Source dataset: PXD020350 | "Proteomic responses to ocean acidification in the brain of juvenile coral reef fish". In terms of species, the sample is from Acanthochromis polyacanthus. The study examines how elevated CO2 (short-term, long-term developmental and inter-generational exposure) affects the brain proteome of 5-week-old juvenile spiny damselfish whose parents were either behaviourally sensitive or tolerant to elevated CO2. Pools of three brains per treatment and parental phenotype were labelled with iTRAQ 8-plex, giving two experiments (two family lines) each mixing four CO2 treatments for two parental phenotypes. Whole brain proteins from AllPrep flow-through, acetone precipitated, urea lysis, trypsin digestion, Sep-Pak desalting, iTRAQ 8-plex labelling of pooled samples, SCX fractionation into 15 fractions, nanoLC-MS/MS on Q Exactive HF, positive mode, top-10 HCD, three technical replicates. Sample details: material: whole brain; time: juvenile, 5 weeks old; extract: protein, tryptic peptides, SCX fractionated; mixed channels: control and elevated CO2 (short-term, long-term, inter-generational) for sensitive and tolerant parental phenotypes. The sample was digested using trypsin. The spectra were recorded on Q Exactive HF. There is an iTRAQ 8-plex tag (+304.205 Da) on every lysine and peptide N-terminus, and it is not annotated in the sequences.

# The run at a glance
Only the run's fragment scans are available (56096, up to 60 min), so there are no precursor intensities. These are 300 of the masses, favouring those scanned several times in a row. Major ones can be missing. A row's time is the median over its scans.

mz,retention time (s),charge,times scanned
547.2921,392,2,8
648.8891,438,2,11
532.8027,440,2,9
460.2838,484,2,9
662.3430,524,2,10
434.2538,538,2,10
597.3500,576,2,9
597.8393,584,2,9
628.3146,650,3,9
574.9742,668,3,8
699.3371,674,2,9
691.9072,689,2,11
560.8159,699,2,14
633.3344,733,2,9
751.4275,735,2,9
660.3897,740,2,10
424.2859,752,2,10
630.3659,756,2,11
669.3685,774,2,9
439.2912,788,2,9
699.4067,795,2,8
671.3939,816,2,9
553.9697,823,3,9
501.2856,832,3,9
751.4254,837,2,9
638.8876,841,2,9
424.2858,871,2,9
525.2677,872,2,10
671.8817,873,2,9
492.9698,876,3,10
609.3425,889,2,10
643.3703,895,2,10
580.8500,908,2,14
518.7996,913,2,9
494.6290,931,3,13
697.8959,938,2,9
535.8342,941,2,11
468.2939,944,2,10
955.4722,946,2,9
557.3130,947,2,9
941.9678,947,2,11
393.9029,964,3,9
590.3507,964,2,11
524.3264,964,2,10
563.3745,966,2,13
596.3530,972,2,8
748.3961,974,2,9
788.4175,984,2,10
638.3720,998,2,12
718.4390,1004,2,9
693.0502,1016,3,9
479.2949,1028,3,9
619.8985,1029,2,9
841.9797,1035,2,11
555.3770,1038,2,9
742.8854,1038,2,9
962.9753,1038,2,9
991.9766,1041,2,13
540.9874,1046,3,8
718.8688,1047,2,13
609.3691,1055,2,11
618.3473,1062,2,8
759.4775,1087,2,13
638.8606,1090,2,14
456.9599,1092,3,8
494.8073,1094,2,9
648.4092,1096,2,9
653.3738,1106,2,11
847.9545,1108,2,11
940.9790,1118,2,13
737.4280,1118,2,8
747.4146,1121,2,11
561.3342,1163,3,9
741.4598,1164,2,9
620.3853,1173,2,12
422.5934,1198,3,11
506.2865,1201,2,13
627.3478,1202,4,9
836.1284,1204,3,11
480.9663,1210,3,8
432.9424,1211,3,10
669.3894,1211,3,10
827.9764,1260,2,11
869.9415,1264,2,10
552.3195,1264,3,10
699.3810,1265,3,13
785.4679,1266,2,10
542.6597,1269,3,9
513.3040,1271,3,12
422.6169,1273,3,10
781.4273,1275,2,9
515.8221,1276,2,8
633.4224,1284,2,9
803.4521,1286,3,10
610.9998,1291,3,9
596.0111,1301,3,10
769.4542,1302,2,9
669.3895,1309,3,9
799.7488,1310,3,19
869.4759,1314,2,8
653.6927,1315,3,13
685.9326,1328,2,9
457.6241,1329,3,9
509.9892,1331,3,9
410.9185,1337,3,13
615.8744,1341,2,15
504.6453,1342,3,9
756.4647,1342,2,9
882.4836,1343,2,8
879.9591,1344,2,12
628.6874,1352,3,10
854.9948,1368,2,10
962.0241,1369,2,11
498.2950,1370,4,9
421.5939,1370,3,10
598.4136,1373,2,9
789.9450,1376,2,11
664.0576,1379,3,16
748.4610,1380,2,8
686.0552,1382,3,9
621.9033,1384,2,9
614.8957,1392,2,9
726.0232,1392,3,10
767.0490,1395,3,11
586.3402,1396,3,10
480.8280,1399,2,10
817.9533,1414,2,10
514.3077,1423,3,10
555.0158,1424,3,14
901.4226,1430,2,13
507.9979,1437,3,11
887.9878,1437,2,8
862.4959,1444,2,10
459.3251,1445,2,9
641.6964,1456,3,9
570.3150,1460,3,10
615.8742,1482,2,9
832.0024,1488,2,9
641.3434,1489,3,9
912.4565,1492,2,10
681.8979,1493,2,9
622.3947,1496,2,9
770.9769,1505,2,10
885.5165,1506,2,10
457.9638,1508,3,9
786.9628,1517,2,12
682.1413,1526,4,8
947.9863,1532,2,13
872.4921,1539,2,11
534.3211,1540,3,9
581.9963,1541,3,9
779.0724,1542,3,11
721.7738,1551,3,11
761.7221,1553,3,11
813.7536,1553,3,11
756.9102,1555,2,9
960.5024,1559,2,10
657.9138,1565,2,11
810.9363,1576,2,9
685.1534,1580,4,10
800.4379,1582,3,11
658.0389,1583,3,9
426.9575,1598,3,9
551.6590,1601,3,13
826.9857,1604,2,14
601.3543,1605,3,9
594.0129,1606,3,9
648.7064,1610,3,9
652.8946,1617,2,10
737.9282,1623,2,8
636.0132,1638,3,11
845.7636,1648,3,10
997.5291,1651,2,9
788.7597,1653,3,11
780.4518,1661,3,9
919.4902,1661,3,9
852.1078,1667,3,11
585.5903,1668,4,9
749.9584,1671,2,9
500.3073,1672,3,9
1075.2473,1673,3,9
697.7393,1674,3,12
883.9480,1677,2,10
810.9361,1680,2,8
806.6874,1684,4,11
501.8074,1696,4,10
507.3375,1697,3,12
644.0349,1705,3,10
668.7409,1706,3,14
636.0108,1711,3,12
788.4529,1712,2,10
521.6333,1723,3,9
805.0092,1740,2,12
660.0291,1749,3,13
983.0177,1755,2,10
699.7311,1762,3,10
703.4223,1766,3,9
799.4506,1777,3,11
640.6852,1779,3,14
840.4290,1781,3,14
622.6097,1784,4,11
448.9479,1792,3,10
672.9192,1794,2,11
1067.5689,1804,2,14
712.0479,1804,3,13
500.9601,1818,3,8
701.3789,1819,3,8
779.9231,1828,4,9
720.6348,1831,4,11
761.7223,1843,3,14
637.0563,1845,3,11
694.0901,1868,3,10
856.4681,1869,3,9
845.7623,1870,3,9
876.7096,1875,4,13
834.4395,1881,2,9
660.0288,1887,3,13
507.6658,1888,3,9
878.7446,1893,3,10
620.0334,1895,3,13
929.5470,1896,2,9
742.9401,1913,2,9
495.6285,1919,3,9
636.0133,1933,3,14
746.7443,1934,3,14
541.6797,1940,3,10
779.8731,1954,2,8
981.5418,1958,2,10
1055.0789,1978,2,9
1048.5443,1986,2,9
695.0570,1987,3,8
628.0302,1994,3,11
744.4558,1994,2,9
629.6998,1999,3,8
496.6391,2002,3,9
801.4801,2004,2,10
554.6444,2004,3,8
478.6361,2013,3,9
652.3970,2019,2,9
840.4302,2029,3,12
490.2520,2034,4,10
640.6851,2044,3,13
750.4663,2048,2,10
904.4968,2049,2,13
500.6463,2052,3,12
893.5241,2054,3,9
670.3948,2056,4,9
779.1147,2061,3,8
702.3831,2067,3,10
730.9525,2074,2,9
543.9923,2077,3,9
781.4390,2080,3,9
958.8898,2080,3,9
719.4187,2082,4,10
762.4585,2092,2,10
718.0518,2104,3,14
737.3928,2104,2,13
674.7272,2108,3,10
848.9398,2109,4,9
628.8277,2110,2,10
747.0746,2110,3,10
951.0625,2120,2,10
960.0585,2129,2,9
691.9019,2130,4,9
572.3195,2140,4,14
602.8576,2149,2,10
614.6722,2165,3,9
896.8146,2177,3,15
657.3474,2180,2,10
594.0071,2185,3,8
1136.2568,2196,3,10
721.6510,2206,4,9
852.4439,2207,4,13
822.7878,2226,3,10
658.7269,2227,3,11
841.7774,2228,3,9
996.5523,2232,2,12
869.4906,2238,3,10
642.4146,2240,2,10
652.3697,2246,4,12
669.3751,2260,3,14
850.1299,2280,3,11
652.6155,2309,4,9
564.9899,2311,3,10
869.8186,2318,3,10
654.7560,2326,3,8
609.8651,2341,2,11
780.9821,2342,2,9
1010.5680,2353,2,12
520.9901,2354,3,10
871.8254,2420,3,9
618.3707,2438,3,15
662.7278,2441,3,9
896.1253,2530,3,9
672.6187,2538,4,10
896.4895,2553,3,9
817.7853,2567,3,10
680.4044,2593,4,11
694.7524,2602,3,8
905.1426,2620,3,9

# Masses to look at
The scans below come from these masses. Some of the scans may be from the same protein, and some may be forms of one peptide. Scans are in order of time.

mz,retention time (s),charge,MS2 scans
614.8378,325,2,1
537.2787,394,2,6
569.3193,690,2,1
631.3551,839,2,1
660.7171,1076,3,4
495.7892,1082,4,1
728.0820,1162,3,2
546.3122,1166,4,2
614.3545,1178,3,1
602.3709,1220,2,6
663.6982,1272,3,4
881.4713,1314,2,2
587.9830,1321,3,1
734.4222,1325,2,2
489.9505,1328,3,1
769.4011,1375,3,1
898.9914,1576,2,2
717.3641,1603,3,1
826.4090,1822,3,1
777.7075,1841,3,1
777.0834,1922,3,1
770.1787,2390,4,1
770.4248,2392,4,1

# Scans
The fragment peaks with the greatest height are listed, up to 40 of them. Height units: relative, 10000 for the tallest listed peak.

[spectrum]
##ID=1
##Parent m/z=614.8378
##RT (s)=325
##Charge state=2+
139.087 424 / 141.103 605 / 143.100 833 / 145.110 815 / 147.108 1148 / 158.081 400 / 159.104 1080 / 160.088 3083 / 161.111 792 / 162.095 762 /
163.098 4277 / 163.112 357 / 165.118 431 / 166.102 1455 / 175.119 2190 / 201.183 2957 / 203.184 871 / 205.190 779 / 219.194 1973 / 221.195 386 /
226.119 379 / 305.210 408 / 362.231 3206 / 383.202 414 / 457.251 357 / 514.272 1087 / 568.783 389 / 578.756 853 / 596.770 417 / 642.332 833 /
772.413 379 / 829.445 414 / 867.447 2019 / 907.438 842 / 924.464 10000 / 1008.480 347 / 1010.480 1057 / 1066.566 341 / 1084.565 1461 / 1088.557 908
Likeliest peptide: GPQQGGPQR
Reliability: 0.99
Source protein: Zinc finger piccolo-type domain-containing protein (A0A3Q1GDP8)
Peaks accounted for: 175.119 is y1; 305.210 is intact tag; 362.231 is b1; 383.202 is y3-NH3; 457.251 is y4; 514.272 is y5; 642.332 is y6; 829.445 is b6; 867.447 is y8

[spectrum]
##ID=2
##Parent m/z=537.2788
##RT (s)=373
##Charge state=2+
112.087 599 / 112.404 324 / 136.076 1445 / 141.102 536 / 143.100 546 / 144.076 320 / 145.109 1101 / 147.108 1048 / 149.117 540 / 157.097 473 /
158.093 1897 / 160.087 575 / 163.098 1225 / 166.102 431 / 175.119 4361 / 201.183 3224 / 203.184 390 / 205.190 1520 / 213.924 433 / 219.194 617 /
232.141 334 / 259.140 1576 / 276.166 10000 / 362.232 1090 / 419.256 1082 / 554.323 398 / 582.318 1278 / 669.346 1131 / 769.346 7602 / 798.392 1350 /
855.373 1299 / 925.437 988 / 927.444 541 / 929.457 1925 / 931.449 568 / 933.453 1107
Likeliest peptide: GGYSETR
Reliability: 0.99
Source protein: Band 4.1-like protein 1 (A0A3Q1F1N1)
Peaks accounted for: 112.087 is immonium R-NH3; 136.076 is immonium Y; 158.093 is y1-NH3; 175.119 is y1; 259.140 is y2-NH3; 276.166 is y2; 362.232 is b1; 419.256 is b2; 554.323 is a3; 582.318 is b3; 669.346 is b4; 798.392 is b5

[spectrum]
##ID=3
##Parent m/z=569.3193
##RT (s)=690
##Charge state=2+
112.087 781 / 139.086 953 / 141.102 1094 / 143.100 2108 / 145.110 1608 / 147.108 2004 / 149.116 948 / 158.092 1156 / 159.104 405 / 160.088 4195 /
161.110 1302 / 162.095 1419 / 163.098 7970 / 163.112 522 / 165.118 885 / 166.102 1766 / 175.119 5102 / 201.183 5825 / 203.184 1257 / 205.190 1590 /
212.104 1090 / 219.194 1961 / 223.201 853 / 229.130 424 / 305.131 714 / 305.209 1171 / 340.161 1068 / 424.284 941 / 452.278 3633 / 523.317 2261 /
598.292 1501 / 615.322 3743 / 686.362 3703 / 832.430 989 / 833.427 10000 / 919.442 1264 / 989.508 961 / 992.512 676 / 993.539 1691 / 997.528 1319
Likeliest peptide: FAPNQTR
Reliability: 0.98
Source protein: Band 4.1-like protein 1 (A0A3Q1F1N1)
Peaks accounted for: 112.087 is immonium R-NH3; 158.092 is y1-NH3; 175.119 is y1; 340.161 is internal PNQ; 424.284 is a1; 452.278 is b1; 523.317 is b2; 598.292 is y5-NH3; 615.322 is y5; 686.362 is y6

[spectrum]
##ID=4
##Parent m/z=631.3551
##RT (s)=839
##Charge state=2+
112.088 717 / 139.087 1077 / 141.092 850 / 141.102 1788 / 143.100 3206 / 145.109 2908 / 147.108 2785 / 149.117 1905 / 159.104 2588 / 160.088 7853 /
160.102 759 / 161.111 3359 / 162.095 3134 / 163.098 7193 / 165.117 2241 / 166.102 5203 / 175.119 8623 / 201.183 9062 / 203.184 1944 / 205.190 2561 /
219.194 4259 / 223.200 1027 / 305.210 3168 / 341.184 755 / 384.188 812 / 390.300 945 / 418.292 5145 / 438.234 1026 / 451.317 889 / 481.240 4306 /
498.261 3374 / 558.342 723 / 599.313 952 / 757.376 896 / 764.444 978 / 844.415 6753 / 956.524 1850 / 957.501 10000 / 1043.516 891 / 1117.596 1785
Likeliest peptide: LSSATPPER
Reliability: 0.99
Source protein: Band 4.1-like protein 1 (A0A3Q1F1N1)
Peaks accounted for: 112.088 is immonium R-NH3; 175.119 is y1; 305.210 is intact tag; 384.188 is y3-NH3; 390.300 is a1; 418.292 is b1; 481.240 is y4-NH3; 498.261 is y4; 599.313 is y5; 757.376 is y7; 764.444 is b5; 844.415 is y8

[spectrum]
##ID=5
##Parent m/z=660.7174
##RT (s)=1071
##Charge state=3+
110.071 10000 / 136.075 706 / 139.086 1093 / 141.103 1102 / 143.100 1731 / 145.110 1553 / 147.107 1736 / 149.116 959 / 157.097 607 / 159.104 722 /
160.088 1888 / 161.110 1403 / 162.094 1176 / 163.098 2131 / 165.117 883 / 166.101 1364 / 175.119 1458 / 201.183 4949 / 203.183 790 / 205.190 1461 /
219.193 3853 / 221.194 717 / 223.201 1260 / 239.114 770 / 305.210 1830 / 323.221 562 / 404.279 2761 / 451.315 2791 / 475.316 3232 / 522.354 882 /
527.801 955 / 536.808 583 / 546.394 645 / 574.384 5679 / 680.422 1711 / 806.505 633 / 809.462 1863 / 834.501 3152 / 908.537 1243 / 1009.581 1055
Likeliest peptide: VAVPYHTVEGTAK
Reliability: 0.99
Source protein: a variant or close relative of Solute carrier family 8 member A2 (SLC8A2, A0A3Q1GUH3)
Peaks accounted for: 110.071 is immonium H; 136.075 is immonium Y; 239.114 is internal HT; 305.210 is intact tag; 404.279 is b1; 451.315 is y1; 475.316 is b2; 522.354 is y2; 527.801 is b7-H2O++; 536.808 is b7++; 546.394 is a3; 574.384 is b3; 680.422 is y4; 806.505 is a5; 809.462 is y5; 834.501 is b5; 908.537 is y6; 1009.581 is y7

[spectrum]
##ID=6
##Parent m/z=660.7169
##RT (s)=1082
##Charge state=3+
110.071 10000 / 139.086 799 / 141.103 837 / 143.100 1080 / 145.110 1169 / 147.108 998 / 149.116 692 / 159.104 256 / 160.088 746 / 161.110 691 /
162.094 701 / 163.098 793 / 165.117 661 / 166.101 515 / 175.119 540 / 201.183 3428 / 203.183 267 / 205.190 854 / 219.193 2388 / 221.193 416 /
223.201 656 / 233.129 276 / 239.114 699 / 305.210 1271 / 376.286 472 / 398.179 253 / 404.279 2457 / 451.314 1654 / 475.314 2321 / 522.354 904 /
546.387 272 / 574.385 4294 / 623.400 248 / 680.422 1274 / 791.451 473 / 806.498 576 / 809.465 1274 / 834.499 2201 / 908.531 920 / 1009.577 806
The same precursor as scan 5 and at about the same time. The peaks in common include that scan's b3, b5, y1, y2, y4, y5, y6 and y7.
Likeliest peptide: VAVPYHTVEGTAK
Reliability: 0.99
Source protein: a variant or close relative of Solute carrier family 8 member A2 (SLC8A2, A0A3Q1GUH3)
Peaks accounted for: 110.071 is immonium H; 239.114 is internal HT; 305.210 is intact tag; 376.286 is a1; 398.179 is internal PYH; 404.279 is b1; 451.314 is y1; 475.314 is b2; 522.354 is y2; 546.387 is a3; 574.385 is b3; 623.400 is y3; 680.422 is y4; 791.451 is y5-H2O; 809.465 is y5; 834.499 is b5; 908.531 is y6; 1009.577 is y7

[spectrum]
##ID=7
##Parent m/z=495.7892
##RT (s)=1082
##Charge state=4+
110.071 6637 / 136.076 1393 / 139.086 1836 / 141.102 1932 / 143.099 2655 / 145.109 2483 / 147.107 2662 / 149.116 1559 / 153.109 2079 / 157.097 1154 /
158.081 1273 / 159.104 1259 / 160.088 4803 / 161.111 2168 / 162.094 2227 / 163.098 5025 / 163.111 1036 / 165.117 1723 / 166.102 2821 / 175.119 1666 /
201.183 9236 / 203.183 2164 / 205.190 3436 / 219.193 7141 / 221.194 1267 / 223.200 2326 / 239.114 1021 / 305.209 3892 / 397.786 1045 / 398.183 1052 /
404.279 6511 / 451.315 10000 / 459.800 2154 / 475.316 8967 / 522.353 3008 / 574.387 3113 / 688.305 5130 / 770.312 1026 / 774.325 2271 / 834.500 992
Same neutral mass as scan 6, in a different charge state and at about the same time. Shared peaks include that scan's b1, b2, b3, b5, y1 and y2.
Likeliest peptide: VAVPYHTVEGTAK
Reliability: 0.99
Source protein: a variant or close relative of Solute carrier family 8 member A2 (SLC8A2, A0A3Q1GUH3)
Peaks accounted for: 110.071 is immonium H; 136.076 is immonium Y; 305.209 is intact tag; 398.183 is internal PYH; 404.279 is b1; 451.315 is y1; 475.316 is b2; 522.353 is y2; 574.387 is b3; 834.500 is b5

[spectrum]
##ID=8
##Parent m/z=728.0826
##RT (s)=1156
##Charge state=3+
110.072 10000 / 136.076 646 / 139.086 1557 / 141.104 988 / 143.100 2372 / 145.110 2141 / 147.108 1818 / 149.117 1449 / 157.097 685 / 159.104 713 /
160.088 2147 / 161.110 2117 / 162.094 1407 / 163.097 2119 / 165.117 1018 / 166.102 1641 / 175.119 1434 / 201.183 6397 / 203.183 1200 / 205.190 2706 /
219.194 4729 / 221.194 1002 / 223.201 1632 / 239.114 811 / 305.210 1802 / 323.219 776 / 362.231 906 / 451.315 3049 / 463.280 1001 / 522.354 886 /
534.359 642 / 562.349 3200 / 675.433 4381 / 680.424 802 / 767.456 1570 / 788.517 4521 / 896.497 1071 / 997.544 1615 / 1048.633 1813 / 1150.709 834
Likeliest peptide: GTVILPYHTESGTAK
Reliability: 0.99
Source protein: Solute carrier family 8 member A2 (SLC8A2, A0A3Q1GUH3)
Peaks accounted for: 110.072 is immonium H; 136.076 is immonium Y; 239.114 is internal HT; 305.210 is intact tag; 362.231 is b1; 451.315 is y1; 463.280 is b2; 522.354 is y2; 534.359 is a3; 562.349 is b3; 675.433 is b4; 680.424 is y4; 767.456 is y5; 788.517 is b5; 896.497 is y6; 997.544 is y7; 1048.633 is b7

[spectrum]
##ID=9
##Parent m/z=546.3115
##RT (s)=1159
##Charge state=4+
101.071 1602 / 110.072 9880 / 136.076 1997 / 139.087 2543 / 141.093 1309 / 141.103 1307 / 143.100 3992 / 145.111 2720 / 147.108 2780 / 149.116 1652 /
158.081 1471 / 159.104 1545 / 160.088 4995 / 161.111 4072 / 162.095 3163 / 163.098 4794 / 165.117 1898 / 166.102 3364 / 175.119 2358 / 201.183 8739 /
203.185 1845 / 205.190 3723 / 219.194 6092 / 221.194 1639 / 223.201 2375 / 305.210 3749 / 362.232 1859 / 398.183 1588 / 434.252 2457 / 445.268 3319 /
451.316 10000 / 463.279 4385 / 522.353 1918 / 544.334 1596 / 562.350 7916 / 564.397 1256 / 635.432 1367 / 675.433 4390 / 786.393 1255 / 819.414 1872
The same neutral mass as scan 8, at another charge and at about the same time. Shared peaks include that scan's b1, b2, b3, b4, y1 and y2.
Likeliest peptide: GTVILPYHTESGTAK
Reliability: 0.90
Source protein: Solute carrier family 8 member A2 (SLC8A2, A0A3Q1GUH3)
Peaks accounted for: 110.072 is immonium H; 136.076 is immonium Y; 305.210 is intact tag; 362.232 is b1; 398.183 is internal PYH; 445.268 is b2-H2O; 451.316 is y1; 463.279 is b2; 522.353 is y2; 544.334 is b3-H2O; 562.350 is b3; 675.433 is b4

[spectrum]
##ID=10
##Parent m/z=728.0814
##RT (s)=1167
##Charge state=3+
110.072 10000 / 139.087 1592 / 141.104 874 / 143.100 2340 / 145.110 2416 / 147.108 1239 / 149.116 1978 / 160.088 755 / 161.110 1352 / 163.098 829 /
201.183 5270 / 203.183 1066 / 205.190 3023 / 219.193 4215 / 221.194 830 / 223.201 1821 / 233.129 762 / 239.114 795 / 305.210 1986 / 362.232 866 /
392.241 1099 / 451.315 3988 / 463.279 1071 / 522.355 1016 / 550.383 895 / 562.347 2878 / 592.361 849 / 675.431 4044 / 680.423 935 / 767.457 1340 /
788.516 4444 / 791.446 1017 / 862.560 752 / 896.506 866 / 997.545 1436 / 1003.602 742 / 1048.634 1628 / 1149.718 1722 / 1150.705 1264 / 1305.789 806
Same precursor as scan 8 and at about the same time. Shared peaks include scan 8's b5, b7, y1, y2, y4, y5, y6 and y7.
Likeliest peptide: GTVILPYHTESGTAK
Reliability: 0.99
Source protein: Solute carrier family 8 member A2 (SLC8A2, A0A3Q1GUH3)
Peaks accounted for: 110.072 is immonium H; 239.114 is internal HT; 305.210 is intact tag; 362.232 is b1; 451.315 is y1; 463.279 is b2; 522.355 is y2; 562.347 is b3; 675.431 is b4; 680.423 is y4; 767.457 is y5; 788.516 is b5; 896.506 is y6; 997.545 is y7; 1048.634 is b7

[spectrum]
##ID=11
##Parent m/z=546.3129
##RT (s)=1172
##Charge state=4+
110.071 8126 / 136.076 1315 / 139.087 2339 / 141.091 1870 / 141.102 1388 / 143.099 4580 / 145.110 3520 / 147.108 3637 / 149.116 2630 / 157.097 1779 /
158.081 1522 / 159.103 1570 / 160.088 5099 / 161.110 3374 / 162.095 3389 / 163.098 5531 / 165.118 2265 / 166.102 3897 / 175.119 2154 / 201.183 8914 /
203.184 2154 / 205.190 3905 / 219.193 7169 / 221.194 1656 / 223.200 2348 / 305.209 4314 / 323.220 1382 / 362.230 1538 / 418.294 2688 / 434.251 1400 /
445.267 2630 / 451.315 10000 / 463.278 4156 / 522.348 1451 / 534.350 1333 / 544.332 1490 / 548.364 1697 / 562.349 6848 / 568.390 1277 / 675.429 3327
Same neutral mass as scan 10, at another charge and at about the same time. Recurring here: scan 10's b1, b2, b3, b4, y1 and y2.
Likeliest peptide: GTVILPYHTESGTAK
Reliability: 0.90
Source protein: Solute carrier family 8 member A2 (SLC8A2, A0A3Q1GUH3)
Peaks accounted for: 110.071 is immonium H; 136.076 is immonium Y; 305.209 is intact tag; 362.230 is b1; 445.267 is b2-H2O; 451.315 is y1; 463.278 is b2; 522.348 is y2; 534.350 is a3; 544.332 is b3-H2O; 562.349 is b3; 675.429 is b4

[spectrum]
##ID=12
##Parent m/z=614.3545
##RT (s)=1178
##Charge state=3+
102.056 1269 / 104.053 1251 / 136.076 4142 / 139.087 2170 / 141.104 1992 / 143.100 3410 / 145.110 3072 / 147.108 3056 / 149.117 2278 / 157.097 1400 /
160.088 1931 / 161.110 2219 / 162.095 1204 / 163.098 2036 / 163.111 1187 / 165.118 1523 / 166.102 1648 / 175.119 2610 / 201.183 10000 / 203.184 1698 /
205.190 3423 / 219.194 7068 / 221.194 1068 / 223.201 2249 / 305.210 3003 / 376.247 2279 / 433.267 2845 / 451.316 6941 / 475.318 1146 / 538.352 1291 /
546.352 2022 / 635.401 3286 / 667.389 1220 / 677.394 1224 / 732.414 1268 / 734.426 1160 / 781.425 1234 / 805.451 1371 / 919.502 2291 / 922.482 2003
Likeliest peptide: QIMGANVSTPSK
Reliability: 0.90
Source protein: Band 4.1-like protein 1 (A0A3Q1F1N1)
Peaks accounted for: 104.053 is immonium M; 305.210 is intact tag; 433.267 is b1; 451.316 is y1; 538.352 is y2; 546.352 is b2; 635.401 is y3; 677.394 is b3; 734.426 is b4; 805.451 is b5; 919.502 is b6

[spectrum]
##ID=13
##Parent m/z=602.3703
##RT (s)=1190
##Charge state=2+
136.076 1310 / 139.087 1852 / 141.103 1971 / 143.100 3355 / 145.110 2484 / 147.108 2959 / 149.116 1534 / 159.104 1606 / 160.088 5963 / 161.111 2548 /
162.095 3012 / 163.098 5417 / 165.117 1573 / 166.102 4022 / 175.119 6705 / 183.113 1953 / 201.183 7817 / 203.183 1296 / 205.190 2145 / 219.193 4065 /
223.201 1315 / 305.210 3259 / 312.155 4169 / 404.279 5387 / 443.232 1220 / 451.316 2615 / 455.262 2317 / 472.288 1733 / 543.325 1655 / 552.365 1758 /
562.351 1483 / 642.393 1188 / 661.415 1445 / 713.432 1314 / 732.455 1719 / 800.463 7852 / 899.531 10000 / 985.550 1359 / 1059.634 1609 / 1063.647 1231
Likeliest peptide: VSAVAPLSR
Reliability: 0.99
Source protein: Band 4.1-like protein 1 (A0A3Q1F1N1)
Peaks accounted for: 175.119 is y1; 404.279 is b1; 455.262 is y4-NH3; 472.288 is y4; 543.325 is y5; 562.351 is b3; 642.393 is y6; 661.415 is b4; 713.432 is y7; 732.455 is b5; 800.463 is y8

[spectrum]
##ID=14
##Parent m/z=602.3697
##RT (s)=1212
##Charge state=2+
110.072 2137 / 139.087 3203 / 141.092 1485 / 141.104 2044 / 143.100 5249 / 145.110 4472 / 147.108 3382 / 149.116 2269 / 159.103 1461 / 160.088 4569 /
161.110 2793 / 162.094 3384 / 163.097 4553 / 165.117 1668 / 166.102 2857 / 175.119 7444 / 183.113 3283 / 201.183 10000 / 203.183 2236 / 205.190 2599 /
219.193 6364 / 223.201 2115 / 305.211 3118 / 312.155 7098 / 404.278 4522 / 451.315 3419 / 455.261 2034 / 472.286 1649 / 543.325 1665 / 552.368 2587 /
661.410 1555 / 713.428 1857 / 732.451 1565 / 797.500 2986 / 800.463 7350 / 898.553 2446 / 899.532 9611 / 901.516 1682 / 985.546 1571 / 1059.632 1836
Same precursor as scan 13 and at about the same time. Recurring here: that scan's b1, b4, b5, y1, y4, y5, y7 and y8.
Likeliest peptide: VSAVAPLSR
Reliability: 0.99
Source protein: Band 4.1-like protein 1 (A0A3Q1F1N1)
Peaks accounted for: 175.119 is y1; 305.211 is intact tag; 404.278 is b1; 455.261 is y4-NH3; 472.286 is y4; 543.325 is y5; 661.410 is b4; 713.428 is y7; 732.451 is b5; 800.463 is y8

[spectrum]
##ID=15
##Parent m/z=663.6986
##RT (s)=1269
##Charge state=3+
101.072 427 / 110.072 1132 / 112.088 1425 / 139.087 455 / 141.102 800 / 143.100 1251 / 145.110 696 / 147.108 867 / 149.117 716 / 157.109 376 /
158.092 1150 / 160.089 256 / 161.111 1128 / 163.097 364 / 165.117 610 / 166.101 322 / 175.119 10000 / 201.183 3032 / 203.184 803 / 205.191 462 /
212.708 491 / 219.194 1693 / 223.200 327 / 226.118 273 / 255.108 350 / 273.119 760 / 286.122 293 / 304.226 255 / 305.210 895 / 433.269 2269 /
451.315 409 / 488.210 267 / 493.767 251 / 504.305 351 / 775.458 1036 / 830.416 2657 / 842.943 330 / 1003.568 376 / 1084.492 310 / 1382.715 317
Likeliest peptide: QASALIDRPAPQFDR
Reliability: 0.90
Source protein: Band 4.1-like protein 1 (A0A3Q1F1N1)
Peaks accounted for: 101.072 is immonium Q; 112.088 is immonium R-NH3; 157.109 is y1-H2O; 158.092 is y1-NH3; 175.119 is y1; 226.118 is internal PQ; 273.119 is y2-NH3; 305.210 is intact tag; 433.269 is b1; 488.210 is internal PQFD; 504.305 is b2; 775.458 is b5; 830.416 is y7; 1003.568 is b7

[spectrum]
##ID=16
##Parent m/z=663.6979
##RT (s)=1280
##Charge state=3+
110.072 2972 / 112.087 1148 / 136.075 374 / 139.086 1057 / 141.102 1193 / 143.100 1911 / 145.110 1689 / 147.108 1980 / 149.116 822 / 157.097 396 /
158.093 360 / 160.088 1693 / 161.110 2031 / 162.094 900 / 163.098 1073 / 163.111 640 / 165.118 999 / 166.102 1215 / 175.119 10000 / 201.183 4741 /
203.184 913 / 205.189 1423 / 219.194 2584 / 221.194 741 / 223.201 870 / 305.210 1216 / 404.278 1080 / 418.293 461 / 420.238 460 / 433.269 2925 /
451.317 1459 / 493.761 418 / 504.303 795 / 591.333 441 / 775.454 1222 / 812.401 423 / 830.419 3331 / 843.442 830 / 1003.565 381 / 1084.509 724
Same precursor as scan 15 and at about the same time. The peaks in common include scan 15's b1, b2, b5, b7, y1 and y7.
Likeliest peptide: QASALIDRPAPQFDR
Reliability: 0.99
Source protein: Band 4.1-like protein 1 (A0A3Q1F1N1)
Peaks accounted for: 112.087 is immonium R-NH3; 158.093 is y1-NH3; 175.119 is y1; 305.210 is intact tag; 433.269 is b1; 493.761 is y8++; 504.303 is b2; 591.333 is b3; 775.454 is b5; 812.401 is y7-H2O; 830.419 is y7; 1003.565 is b7; 1084.509 is y9-NH3

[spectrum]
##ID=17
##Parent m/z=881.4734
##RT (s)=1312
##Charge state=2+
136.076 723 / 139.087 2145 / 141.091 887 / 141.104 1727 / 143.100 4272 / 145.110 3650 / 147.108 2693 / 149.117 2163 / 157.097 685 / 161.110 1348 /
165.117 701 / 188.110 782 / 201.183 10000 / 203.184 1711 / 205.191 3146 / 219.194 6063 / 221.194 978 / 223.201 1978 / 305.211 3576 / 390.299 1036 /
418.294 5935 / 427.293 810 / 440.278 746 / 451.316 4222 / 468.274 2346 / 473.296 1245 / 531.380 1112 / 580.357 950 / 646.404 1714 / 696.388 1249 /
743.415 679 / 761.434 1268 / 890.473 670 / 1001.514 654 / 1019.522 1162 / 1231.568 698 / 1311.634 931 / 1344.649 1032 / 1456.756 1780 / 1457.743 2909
Likeliest peptide: IIDDEEYEK
Reliability: 0.99
Source protein: Solute carrier family 8 member A2 (SLC8A2, A0A3Q1GUH3)
Peaks accounted for: 136.076 is immonium Y; 305.211 is intact tag; 390.299 is a1; 418.294 is b1; 451.316 is y1; 531.380 is b2; 580.357 is y2; 646.404 is b3; 743.415 is y3; 761.434 is b4; 890.473 is b5; 1001.514 is y5; 1019.522 is b6; 1231.568 is y7; 1311.634 is b8; 1344.649 is y8

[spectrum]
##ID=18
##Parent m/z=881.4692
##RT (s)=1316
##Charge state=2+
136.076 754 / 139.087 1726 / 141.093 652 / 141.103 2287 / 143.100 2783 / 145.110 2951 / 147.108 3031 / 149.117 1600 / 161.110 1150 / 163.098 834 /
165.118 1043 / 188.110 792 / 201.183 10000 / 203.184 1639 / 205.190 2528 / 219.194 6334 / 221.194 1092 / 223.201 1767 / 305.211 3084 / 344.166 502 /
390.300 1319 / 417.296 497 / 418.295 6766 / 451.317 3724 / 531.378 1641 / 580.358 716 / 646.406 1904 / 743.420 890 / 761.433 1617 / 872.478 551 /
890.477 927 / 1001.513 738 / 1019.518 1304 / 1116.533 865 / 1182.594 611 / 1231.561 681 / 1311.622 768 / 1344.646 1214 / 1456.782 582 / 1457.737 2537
The same precursor as scan 17 and at about the same time. Recurring here: scan 17's b6, b8, y1, y2, y3, y5, y7 and y8.
Likeliest peptide: IIDDEEYEK
Reliability: 0.99
Source protein: Solute carrier family 8 member A2 (SLC8A2, A0A3Q1GUH3)
Peaks accounted for: 136.076 is immonium Y; 305.211 is intact tag; 390.300 is a1; 418.295 is b1; 451.317 is y1; 531.378 is b2; 580.358 is y2; 646.406 is b3; 743.420 is y3; 761.433 is b4; 890.477 is b5; 1001.513 is y5; 1019.518 is b6; 1116.533 is y6; 1231.561 is y7; 1311.622 is b8; 1344.646 is y8

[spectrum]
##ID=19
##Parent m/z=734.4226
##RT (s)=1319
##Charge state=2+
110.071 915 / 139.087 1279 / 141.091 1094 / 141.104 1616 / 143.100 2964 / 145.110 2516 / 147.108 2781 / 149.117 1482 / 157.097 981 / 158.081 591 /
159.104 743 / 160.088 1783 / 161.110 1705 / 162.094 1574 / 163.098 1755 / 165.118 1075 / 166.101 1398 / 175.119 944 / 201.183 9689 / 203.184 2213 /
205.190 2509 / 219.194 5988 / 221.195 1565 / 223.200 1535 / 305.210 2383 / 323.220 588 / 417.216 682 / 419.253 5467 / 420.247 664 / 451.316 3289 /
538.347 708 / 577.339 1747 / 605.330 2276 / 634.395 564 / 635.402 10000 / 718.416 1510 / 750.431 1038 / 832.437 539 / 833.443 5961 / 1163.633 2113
Likeliest peptide: NWLDPSK
Reliability: 0.99
Source protein: Band 4.1-like protein 1 (A0A3Q1F1N1)
Peaks accounted for: 305.210 is intact tag; 419.253 is b1; 451.316 is y1; 538.347 is y2; 577.339 is a2; 605.330 is b2; 635.402 is y3; 718.416 is b3; 750.431 is y4; 833.443 is b4

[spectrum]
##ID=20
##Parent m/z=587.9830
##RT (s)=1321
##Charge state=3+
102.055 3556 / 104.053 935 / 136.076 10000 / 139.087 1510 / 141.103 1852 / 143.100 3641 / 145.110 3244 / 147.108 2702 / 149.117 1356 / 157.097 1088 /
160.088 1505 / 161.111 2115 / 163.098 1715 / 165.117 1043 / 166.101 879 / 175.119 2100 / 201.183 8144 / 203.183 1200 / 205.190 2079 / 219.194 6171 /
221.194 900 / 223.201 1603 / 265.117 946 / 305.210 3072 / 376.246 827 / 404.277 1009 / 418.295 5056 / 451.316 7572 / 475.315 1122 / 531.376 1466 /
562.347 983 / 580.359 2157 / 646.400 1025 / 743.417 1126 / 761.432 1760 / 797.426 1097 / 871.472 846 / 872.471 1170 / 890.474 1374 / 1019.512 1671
Same neutral mass as scan 18, in a different charge state and at about the same time. The peaks in common include that scan's b2, b3, b4, b5, b6, y1, y2 and y3.
Likeliest peptide: IIDDEEYEK
Reliability: 0.99
Source protein: Solute carrier family 8 member A2 (SLC8A2, A0A3Q1GUH3)
Peaks accounted for: 102.055 is immonium E; 136.076 is immonium Y; 305.210 is intact tag; 418.295 is b1; 451.316 is y1; 531.376 is b2; 562.347 is y2-H2O; 580.359 is y2; 646.400 is b3; 743.417 is y3; 761.432 is b4; 872.471 is y4; 890.474 is b5; 1019.512 is b6

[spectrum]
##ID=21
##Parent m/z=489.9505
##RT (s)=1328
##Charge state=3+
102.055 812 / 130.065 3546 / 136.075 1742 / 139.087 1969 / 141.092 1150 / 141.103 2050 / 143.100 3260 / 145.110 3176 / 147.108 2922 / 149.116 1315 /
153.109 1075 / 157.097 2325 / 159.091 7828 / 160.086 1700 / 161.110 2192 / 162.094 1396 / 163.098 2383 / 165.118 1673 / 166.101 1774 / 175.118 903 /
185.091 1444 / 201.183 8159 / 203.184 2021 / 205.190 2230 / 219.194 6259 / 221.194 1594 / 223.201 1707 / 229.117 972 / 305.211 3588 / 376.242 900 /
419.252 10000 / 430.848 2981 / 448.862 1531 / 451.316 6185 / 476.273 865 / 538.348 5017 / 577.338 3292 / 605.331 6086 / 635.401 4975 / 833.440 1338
Same neutral mass as scan 19, at another charge and at about the same time. Shared peaks include scan 19's b1, b2, b4, y1, y2 and y3.
Likeliest peptide: NWLDPSK
Reliability: 0.99
Source protein: Band 4.1-like protein 1 (A0A3Q1F1N1)
Peaks accounted for: 159.091 is immonium W; 305.211 is intact tag; 419.252 is b1; 451.316 is y1; 538.348 is y2; 577.338 is a2; 605.331 is b2; 635.401 is y3; 833.440 is b4

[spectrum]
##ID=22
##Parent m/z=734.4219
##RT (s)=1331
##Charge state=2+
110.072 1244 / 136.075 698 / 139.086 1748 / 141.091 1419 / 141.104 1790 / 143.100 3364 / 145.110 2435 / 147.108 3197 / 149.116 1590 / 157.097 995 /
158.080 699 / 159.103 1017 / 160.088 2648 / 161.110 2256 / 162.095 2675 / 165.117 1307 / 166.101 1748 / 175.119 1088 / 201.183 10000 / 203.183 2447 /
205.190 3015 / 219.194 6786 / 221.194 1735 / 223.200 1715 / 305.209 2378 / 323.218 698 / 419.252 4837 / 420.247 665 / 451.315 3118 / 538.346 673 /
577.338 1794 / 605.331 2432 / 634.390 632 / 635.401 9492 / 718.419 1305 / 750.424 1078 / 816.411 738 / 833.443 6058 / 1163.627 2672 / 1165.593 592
The same neutral mass as scan 21, in a different charge state and at about the same time. Recurring here: scan 21's b1, b2, b4, y1, y2 and y3.
Likeliest peptide: NWLDPSK
Reliability: 0.99
Source protein: Band 4.1-like protein 1 (A0A3Q1F1N1)
Peaks accounted for: 305.209 is intact tag; 419.252 is b1; 451.315 is y1; 538.346 is y2; 577.338 is a2; 605.331 is b2; 635.401 is y3; 718.419 is b3; 750.424 is y4; 816.411 is b4-NH3; 833.443 is b4

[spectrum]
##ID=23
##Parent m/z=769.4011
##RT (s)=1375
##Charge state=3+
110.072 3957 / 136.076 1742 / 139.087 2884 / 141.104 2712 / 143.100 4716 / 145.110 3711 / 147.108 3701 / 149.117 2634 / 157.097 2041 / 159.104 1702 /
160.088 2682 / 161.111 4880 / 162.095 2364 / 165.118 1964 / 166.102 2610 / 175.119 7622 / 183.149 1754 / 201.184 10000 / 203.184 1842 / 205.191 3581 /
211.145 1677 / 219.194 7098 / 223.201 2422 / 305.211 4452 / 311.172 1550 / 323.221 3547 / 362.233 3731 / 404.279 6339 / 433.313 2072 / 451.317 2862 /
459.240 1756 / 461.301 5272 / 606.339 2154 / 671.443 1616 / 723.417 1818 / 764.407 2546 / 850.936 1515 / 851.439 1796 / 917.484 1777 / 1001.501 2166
Likeliest peptide: VSDGTPVNLSDLSEEQRR
Reliability: 0.90
Source protein: Zinc finger piccolo-type domain-containing protein (A0A3Q1GDP8)
Peaks accounted for: 175.119 is y1; 305.211 is intact tag; 404.279 is b1; 459.240 is y7++; 606.339 is b3; 764.407 is b5; 850.936 is y15++; 851.439 is y15++ M+1; 917.484 is y7

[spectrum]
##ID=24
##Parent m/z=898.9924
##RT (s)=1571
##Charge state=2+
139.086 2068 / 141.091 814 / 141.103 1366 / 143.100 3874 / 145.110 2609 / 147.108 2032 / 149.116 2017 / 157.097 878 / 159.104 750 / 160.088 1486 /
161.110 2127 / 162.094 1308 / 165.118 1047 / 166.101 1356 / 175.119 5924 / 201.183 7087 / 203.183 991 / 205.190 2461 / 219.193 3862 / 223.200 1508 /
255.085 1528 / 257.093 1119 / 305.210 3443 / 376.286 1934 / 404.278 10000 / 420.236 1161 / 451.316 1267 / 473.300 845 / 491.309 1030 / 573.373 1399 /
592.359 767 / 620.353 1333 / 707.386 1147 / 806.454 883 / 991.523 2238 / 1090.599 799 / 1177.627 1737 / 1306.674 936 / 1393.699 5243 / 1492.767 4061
Likeliest peptide: VSESVGTMEVTVVR
Reliability: 0.99
Source protein: Solute carrier family 8 member A2 (SLC8A2, A0A3Q1GUH3)
Peaks accounted for: 157.097 is internal VG; 175.119 is y1; 305.210 is intact tag; 376.286 is a1; 404.278 is b1; 473.300 is b2-H2O; 491.309 is b2; 573.373 is y5; 592.359 is a3; 620.353 is b3; 707.386 is b4; 806.454 is b5; 991.523 is y9; 1090.599 is y10; 1177.627 is y11; 1306.674 is y12; 1393.699 is y13

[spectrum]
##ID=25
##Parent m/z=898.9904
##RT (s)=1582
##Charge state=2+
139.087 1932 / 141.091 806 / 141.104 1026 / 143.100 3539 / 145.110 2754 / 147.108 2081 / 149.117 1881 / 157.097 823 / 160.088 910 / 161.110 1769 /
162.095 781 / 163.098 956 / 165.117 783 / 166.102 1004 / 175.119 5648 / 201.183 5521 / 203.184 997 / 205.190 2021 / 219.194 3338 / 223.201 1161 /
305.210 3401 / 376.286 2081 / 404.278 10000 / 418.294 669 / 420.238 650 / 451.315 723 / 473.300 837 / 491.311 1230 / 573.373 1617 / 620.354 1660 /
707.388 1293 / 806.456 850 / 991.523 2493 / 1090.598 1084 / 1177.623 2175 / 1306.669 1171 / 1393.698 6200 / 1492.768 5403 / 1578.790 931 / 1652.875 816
The same precursor as scan 24 and at about the same time. Shared peaks include that scan's b5, y1, y5, y9, y10, y11, y12 and y13.
Likeliest peptide: VSESVGTMEVTVVR
Reliability: 0.99
Source protein: Solute carrier family 8 member A2 (SLC8A2, A0A3Q1GUH3)
Peaks accounted for: 157.097 is internal VG; 175.119 is y1; 376.286 is a1; 404.278 is b1; 473.300 is b2-H2O; 491.311 is b2; 573.373 is y5; 620.354 is b3; 707.388 is b4; 806.456 is b5; 991.523 is y9; 1090.598 is y10; 1177.623 is y11; 1306.669 is y12; 1393.698 is y13

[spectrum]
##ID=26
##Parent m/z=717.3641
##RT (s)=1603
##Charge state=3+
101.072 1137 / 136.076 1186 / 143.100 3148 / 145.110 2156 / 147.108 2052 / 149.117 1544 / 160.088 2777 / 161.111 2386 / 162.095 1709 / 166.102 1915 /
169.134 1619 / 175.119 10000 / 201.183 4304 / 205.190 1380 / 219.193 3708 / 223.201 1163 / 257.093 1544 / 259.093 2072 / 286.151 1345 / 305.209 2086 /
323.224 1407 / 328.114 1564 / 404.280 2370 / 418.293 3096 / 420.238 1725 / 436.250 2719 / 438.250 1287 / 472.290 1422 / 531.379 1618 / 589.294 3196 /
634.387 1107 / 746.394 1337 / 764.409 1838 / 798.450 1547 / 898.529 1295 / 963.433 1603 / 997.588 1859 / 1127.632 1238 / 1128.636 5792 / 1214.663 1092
Compared with scan 23, this peptide measures about 156.11 Da lighter. Shared peaks include that scan's b1, b5 and y1.
Likeliest peptide: VSDGTPVNLSDLSEEQR
Reliability: 0.90
Source protein: Zinc finger piccolo-type domain-containing protein (A0A3Q1GDP8)
Peaks accounted for: 101.072 is immonium Q; 175.119 is y1; 286.151 is y2-NH3; 404.280 is b1; 746.394 is b5-H2O; 764.409 is b5; 963.433 is y8

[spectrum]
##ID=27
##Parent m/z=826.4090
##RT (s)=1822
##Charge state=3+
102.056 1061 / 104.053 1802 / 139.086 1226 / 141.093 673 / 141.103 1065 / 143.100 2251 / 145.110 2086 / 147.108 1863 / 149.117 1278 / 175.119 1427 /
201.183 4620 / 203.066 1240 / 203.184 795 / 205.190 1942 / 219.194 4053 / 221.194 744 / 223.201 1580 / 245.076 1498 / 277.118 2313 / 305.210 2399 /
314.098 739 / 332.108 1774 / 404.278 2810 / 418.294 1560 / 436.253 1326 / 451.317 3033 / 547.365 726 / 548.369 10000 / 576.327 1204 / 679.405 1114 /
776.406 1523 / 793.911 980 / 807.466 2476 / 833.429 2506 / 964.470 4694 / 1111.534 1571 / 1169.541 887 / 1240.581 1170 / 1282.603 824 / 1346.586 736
Likeliest peptide: VGDAEGMFESDEVGAMPK
Reliability: 0.99
Source protein: Solute carrier family 8 member A2 (SLC8A2, A0A3Q1GUH3)
Peaks accounted for: 102.056 is immonium E; 104.053 is immonium M; 203.066 is internal SD; 245.076 is internal DE; 277.118 is internal FE; 305.210 is intact tag; 314.098 is internal ESD-H2O; 332.108 is internal ESD; 404.278 is b1; 451.317 is y1; 548.369 is y2; 576.327 is b3; 679.405 is y3; 776.406 is b5; 807.466 is y5; 833.429 is b6; 964.470 is b7; 1111.534 is b8; 1240.581 is b9

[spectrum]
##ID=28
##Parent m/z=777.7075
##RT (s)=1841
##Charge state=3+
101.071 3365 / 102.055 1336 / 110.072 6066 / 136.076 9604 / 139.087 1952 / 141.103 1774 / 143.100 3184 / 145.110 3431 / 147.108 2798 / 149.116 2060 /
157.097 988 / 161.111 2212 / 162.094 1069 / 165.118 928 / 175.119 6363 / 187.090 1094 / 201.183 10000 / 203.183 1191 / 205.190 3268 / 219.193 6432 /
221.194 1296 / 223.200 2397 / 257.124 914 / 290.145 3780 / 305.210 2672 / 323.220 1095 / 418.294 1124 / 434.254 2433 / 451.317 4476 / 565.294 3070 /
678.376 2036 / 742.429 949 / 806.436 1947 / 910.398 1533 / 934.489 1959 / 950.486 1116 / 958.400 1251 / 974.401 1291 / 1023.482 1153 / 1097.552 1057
Likeliest peptide: EMLQQYFIGEVHM[+15.9949]DDR
Reliability: 0.99
Source protein: Cytochrome b5 type B (A0A3Q1G858)
Peaks accounted for: 101.071 is immonium Q; 102.055 is immonium E; 110.072 is immonium H; 136.076 is immonium Y; 175.119 is y1; 290.145 is y2; 305.210 is intact tag; 434.254 is b1; 565.294 is b2; 678.376 is b3; 806.436 is b4; 910.398 is y8-CH4SO; 934.489 is b5; 974.401 is y8; 1023.482 is y9-CH4SO; 1097.552 is b6

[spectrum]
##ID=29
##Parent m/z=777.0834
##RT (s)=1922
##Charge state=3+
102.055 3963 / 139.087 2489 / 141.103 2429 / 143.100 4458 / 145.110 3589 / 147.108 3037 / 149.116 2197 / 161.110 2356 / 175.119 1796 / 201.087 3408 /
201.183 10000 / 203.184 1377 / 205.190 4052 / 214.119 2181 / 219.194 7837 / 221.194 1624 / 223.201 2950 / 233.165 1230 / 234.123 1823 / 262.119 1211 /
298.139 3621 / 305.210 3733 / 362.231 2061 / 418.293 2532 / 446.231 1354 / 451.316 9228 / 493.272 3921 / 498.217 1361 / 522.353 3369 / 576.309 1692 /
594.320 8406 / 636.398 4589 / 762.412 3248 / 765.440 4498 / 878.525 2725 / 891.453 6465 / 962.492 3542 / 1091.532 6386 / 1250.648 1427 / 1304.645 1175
Likeliest peptide: GMTPAEAEVNFLENAK
Reliability: 0.99
Source protein: Band 4.1-like protein 1 (A0A3Q1F1N1)
Peaks accounted for: 102.055 is immonium E; 201.087 is internal AE; 214.119 is internal VN; 234.123 is internal NF-CO; 262.119 is internal NF; 298.139 is internal PAE; 305.210 is intact tag; 362.231 is b1; 451.316 is y1; 493.272 is b2; 498.217 is internal PAEAE; 522.353 is y2; 576.309 is b3-H2O; 594.320 is b3; 636.398 is y3; 762.412 is b5; 765.440 is y4; 878.525 is y5; 891.453 is b6; 962.492 is b7; 1091.532 is b8; 1304.645 is b10

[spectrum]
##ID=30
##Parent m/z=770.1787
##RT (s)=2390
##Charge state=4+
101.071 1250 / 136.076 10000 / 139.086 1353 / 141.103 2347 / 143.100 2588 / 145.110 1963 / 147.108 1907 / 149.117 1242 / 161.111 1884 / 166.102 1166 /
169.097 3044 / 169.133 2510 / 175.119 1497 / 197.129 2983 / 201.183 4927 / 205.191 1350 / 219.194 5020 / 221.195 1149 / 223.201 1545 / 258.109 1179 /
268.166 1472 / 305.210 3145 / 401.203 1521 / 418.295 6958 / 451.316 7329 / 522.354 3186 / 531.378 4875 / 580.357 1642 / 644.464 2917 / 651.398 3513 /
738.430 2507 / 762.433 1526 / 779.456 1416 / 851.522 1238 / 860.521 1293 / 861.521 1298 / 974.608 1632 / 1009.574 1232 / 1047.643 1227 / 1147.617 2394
Likeliest peptide: IIITGDDDVDQEQALAIAIQEAK
Reliability: 0.90
Source protein: Band 4.1-like protein 1 (A0A3Q1F1N1)
Peaks accounted for: 101.071 is immonium Q; 305.210 is intact tag; 418.295 is b1; 451.316 is y1; 522.354 is y2; 531.378 is b2; 644.464 is b3; 651.398 is y3; 762.433 is y4-NH3; 779.456 is y4; 1147.617 is b8

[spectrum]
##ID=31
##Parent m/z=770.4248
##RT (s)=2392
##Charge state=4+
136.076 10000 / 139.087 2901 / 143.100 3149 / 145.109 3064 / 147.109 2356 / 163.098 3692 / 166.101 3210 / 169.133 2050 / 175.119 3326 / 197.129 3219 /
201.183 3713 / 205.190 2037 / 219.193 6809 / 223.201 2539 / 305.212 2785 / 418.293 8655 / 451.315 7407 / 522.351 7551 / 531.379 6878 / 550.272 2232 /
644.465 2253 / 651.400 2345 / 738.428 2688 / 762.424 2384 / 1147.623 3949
Likeliest peptide: IIITGDDDVDQEQALAIAIQEAK at M+1
Reliability: 0.80
Other contenders: none of these 0.20
Source protein: Band 4.1-like protein 1 (A0A3Q1F1N1), if the peptide is right
Peaks accounted for: 305.212 is intact tag; 418.293 is b1; 451.315 is y1; 522.351 is y2; 531.379 is b2; 644.465 is b3; 651.400 is y3; 762.424 is y4-NH3; 1147.623 is b8

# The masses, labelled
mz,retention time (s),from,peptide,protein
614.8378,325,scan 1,GPQQGGPQR,Zinc finger piccolo-type domain-containing protein (A0A3Q1GDP8)
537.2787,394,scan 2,GGYSETR,Band 4.1-like protein 1 (A0A3Q1F1N1)
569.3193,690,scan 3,FAPNQTR,Band 4.1-like protein 1 (A0A3Q1F1N1)
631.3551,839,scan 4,LSSATPPER,Band 4.1-like protein 1 (A0A3Q1F1N1)
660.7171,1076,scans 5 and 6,VAVPYHTVEGTAK,a variant or close relative of SLC8A2
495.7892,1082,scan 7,VAVPYHTVEGTAK,a variant or close relative of SLC8A2
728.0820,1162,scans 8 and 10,GTVILPYHTESGTAK,SLC8A2
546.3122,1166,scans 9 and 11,GTVILPYHTESGTAK,SLC8A2
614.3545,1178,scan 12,QIMGANVSTPSK,Band 4.1-like protein 1 (A0A3Q1F1N1)
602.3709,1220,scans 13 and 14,VSAVAPLSR,Band 4.1-like protein 1 (A0A3Q1F1N1)
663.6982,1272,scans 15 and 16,QASALIDRPAPQFDR,Band 4.1-like protein 1 (A0A3Q1F1N1)
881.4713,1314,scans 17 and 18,IIDDEEYEK,SLC8A2
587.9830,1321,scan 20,IIDDEEYEK,SLC8A2
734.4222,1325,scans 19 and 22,NWLDPSK,Band 4.1-like protein 1 (A0A3Q1F1N1)
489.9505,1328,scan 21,NWLDPSK,Band 4.1-like protein 1 (A0A3Q1F1N1)
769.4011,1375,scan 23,VSDGTPVNLSDLSEEQRR,Zinc finger piccolo-type domain-containing protein (A0A3Q1GDP8)
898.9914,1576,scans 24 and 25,VSESVGTMEVTVVR,SLC8A2
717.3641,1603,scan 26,VSDGTPVNLSDLSEEQR,Zinc finger piccolo-type domain-containing protein (A0A3Q1GDP8)
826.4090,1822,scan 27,VGDAEGMFESDEVGAMPK,SLC8A2
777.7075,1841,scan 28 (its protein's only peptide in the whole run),EMLQQYFIGEVHM[+15.9949]DDR,Cytochrome b5 type B (A0A3Q1G858) (rests on one peptide)
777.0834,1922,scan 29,GMTPAEAEVNFLENAK,Band 4.1-like protein 1 (A0A3Q1F1N1)
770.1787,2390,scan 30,IIITGDDDVDQEQALAIAIQEAK,Band 4.1-like protein 1 (A0A3Q1F1N1)
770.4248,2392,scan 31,IIITGDDDVDQEQALAIAIQEAK at M+1 (uncertain),"Band 4.1-like protein 1 (A0A3Q1F1N1), if the peptide is right"

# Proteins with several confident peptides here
- Scans 1, 23 and 26: 3 peptides of Zinc finger piccolo-type domain-containing protein (A0A3Q1GDP8). These scans cover residues 32-49 and 203-211 of its 582 residues.
- Scans 2, 3, 4, 12, 13, 14, 15, 16, 19, 21, 22, 29 and 30: 9 peptides of Band 4.1-like protein 1 (A0A3Q1F1N1). These scans cover residues 110-116, 202-208, 223-238, 365-379, 456-467, 533-541, 1085-1093, 1184-1190 and 1195-1217 of its 1251 residues. Scan 31 may belong here too.
- Scans 5, 6, 7, 8, 9, 10, 11, 17, 18, 20, 24, 25 and 27: 5 peptides of Solute carrier family 8 member A2 (SLC8A2, A0A3Q1GUH3) or of its close relatives.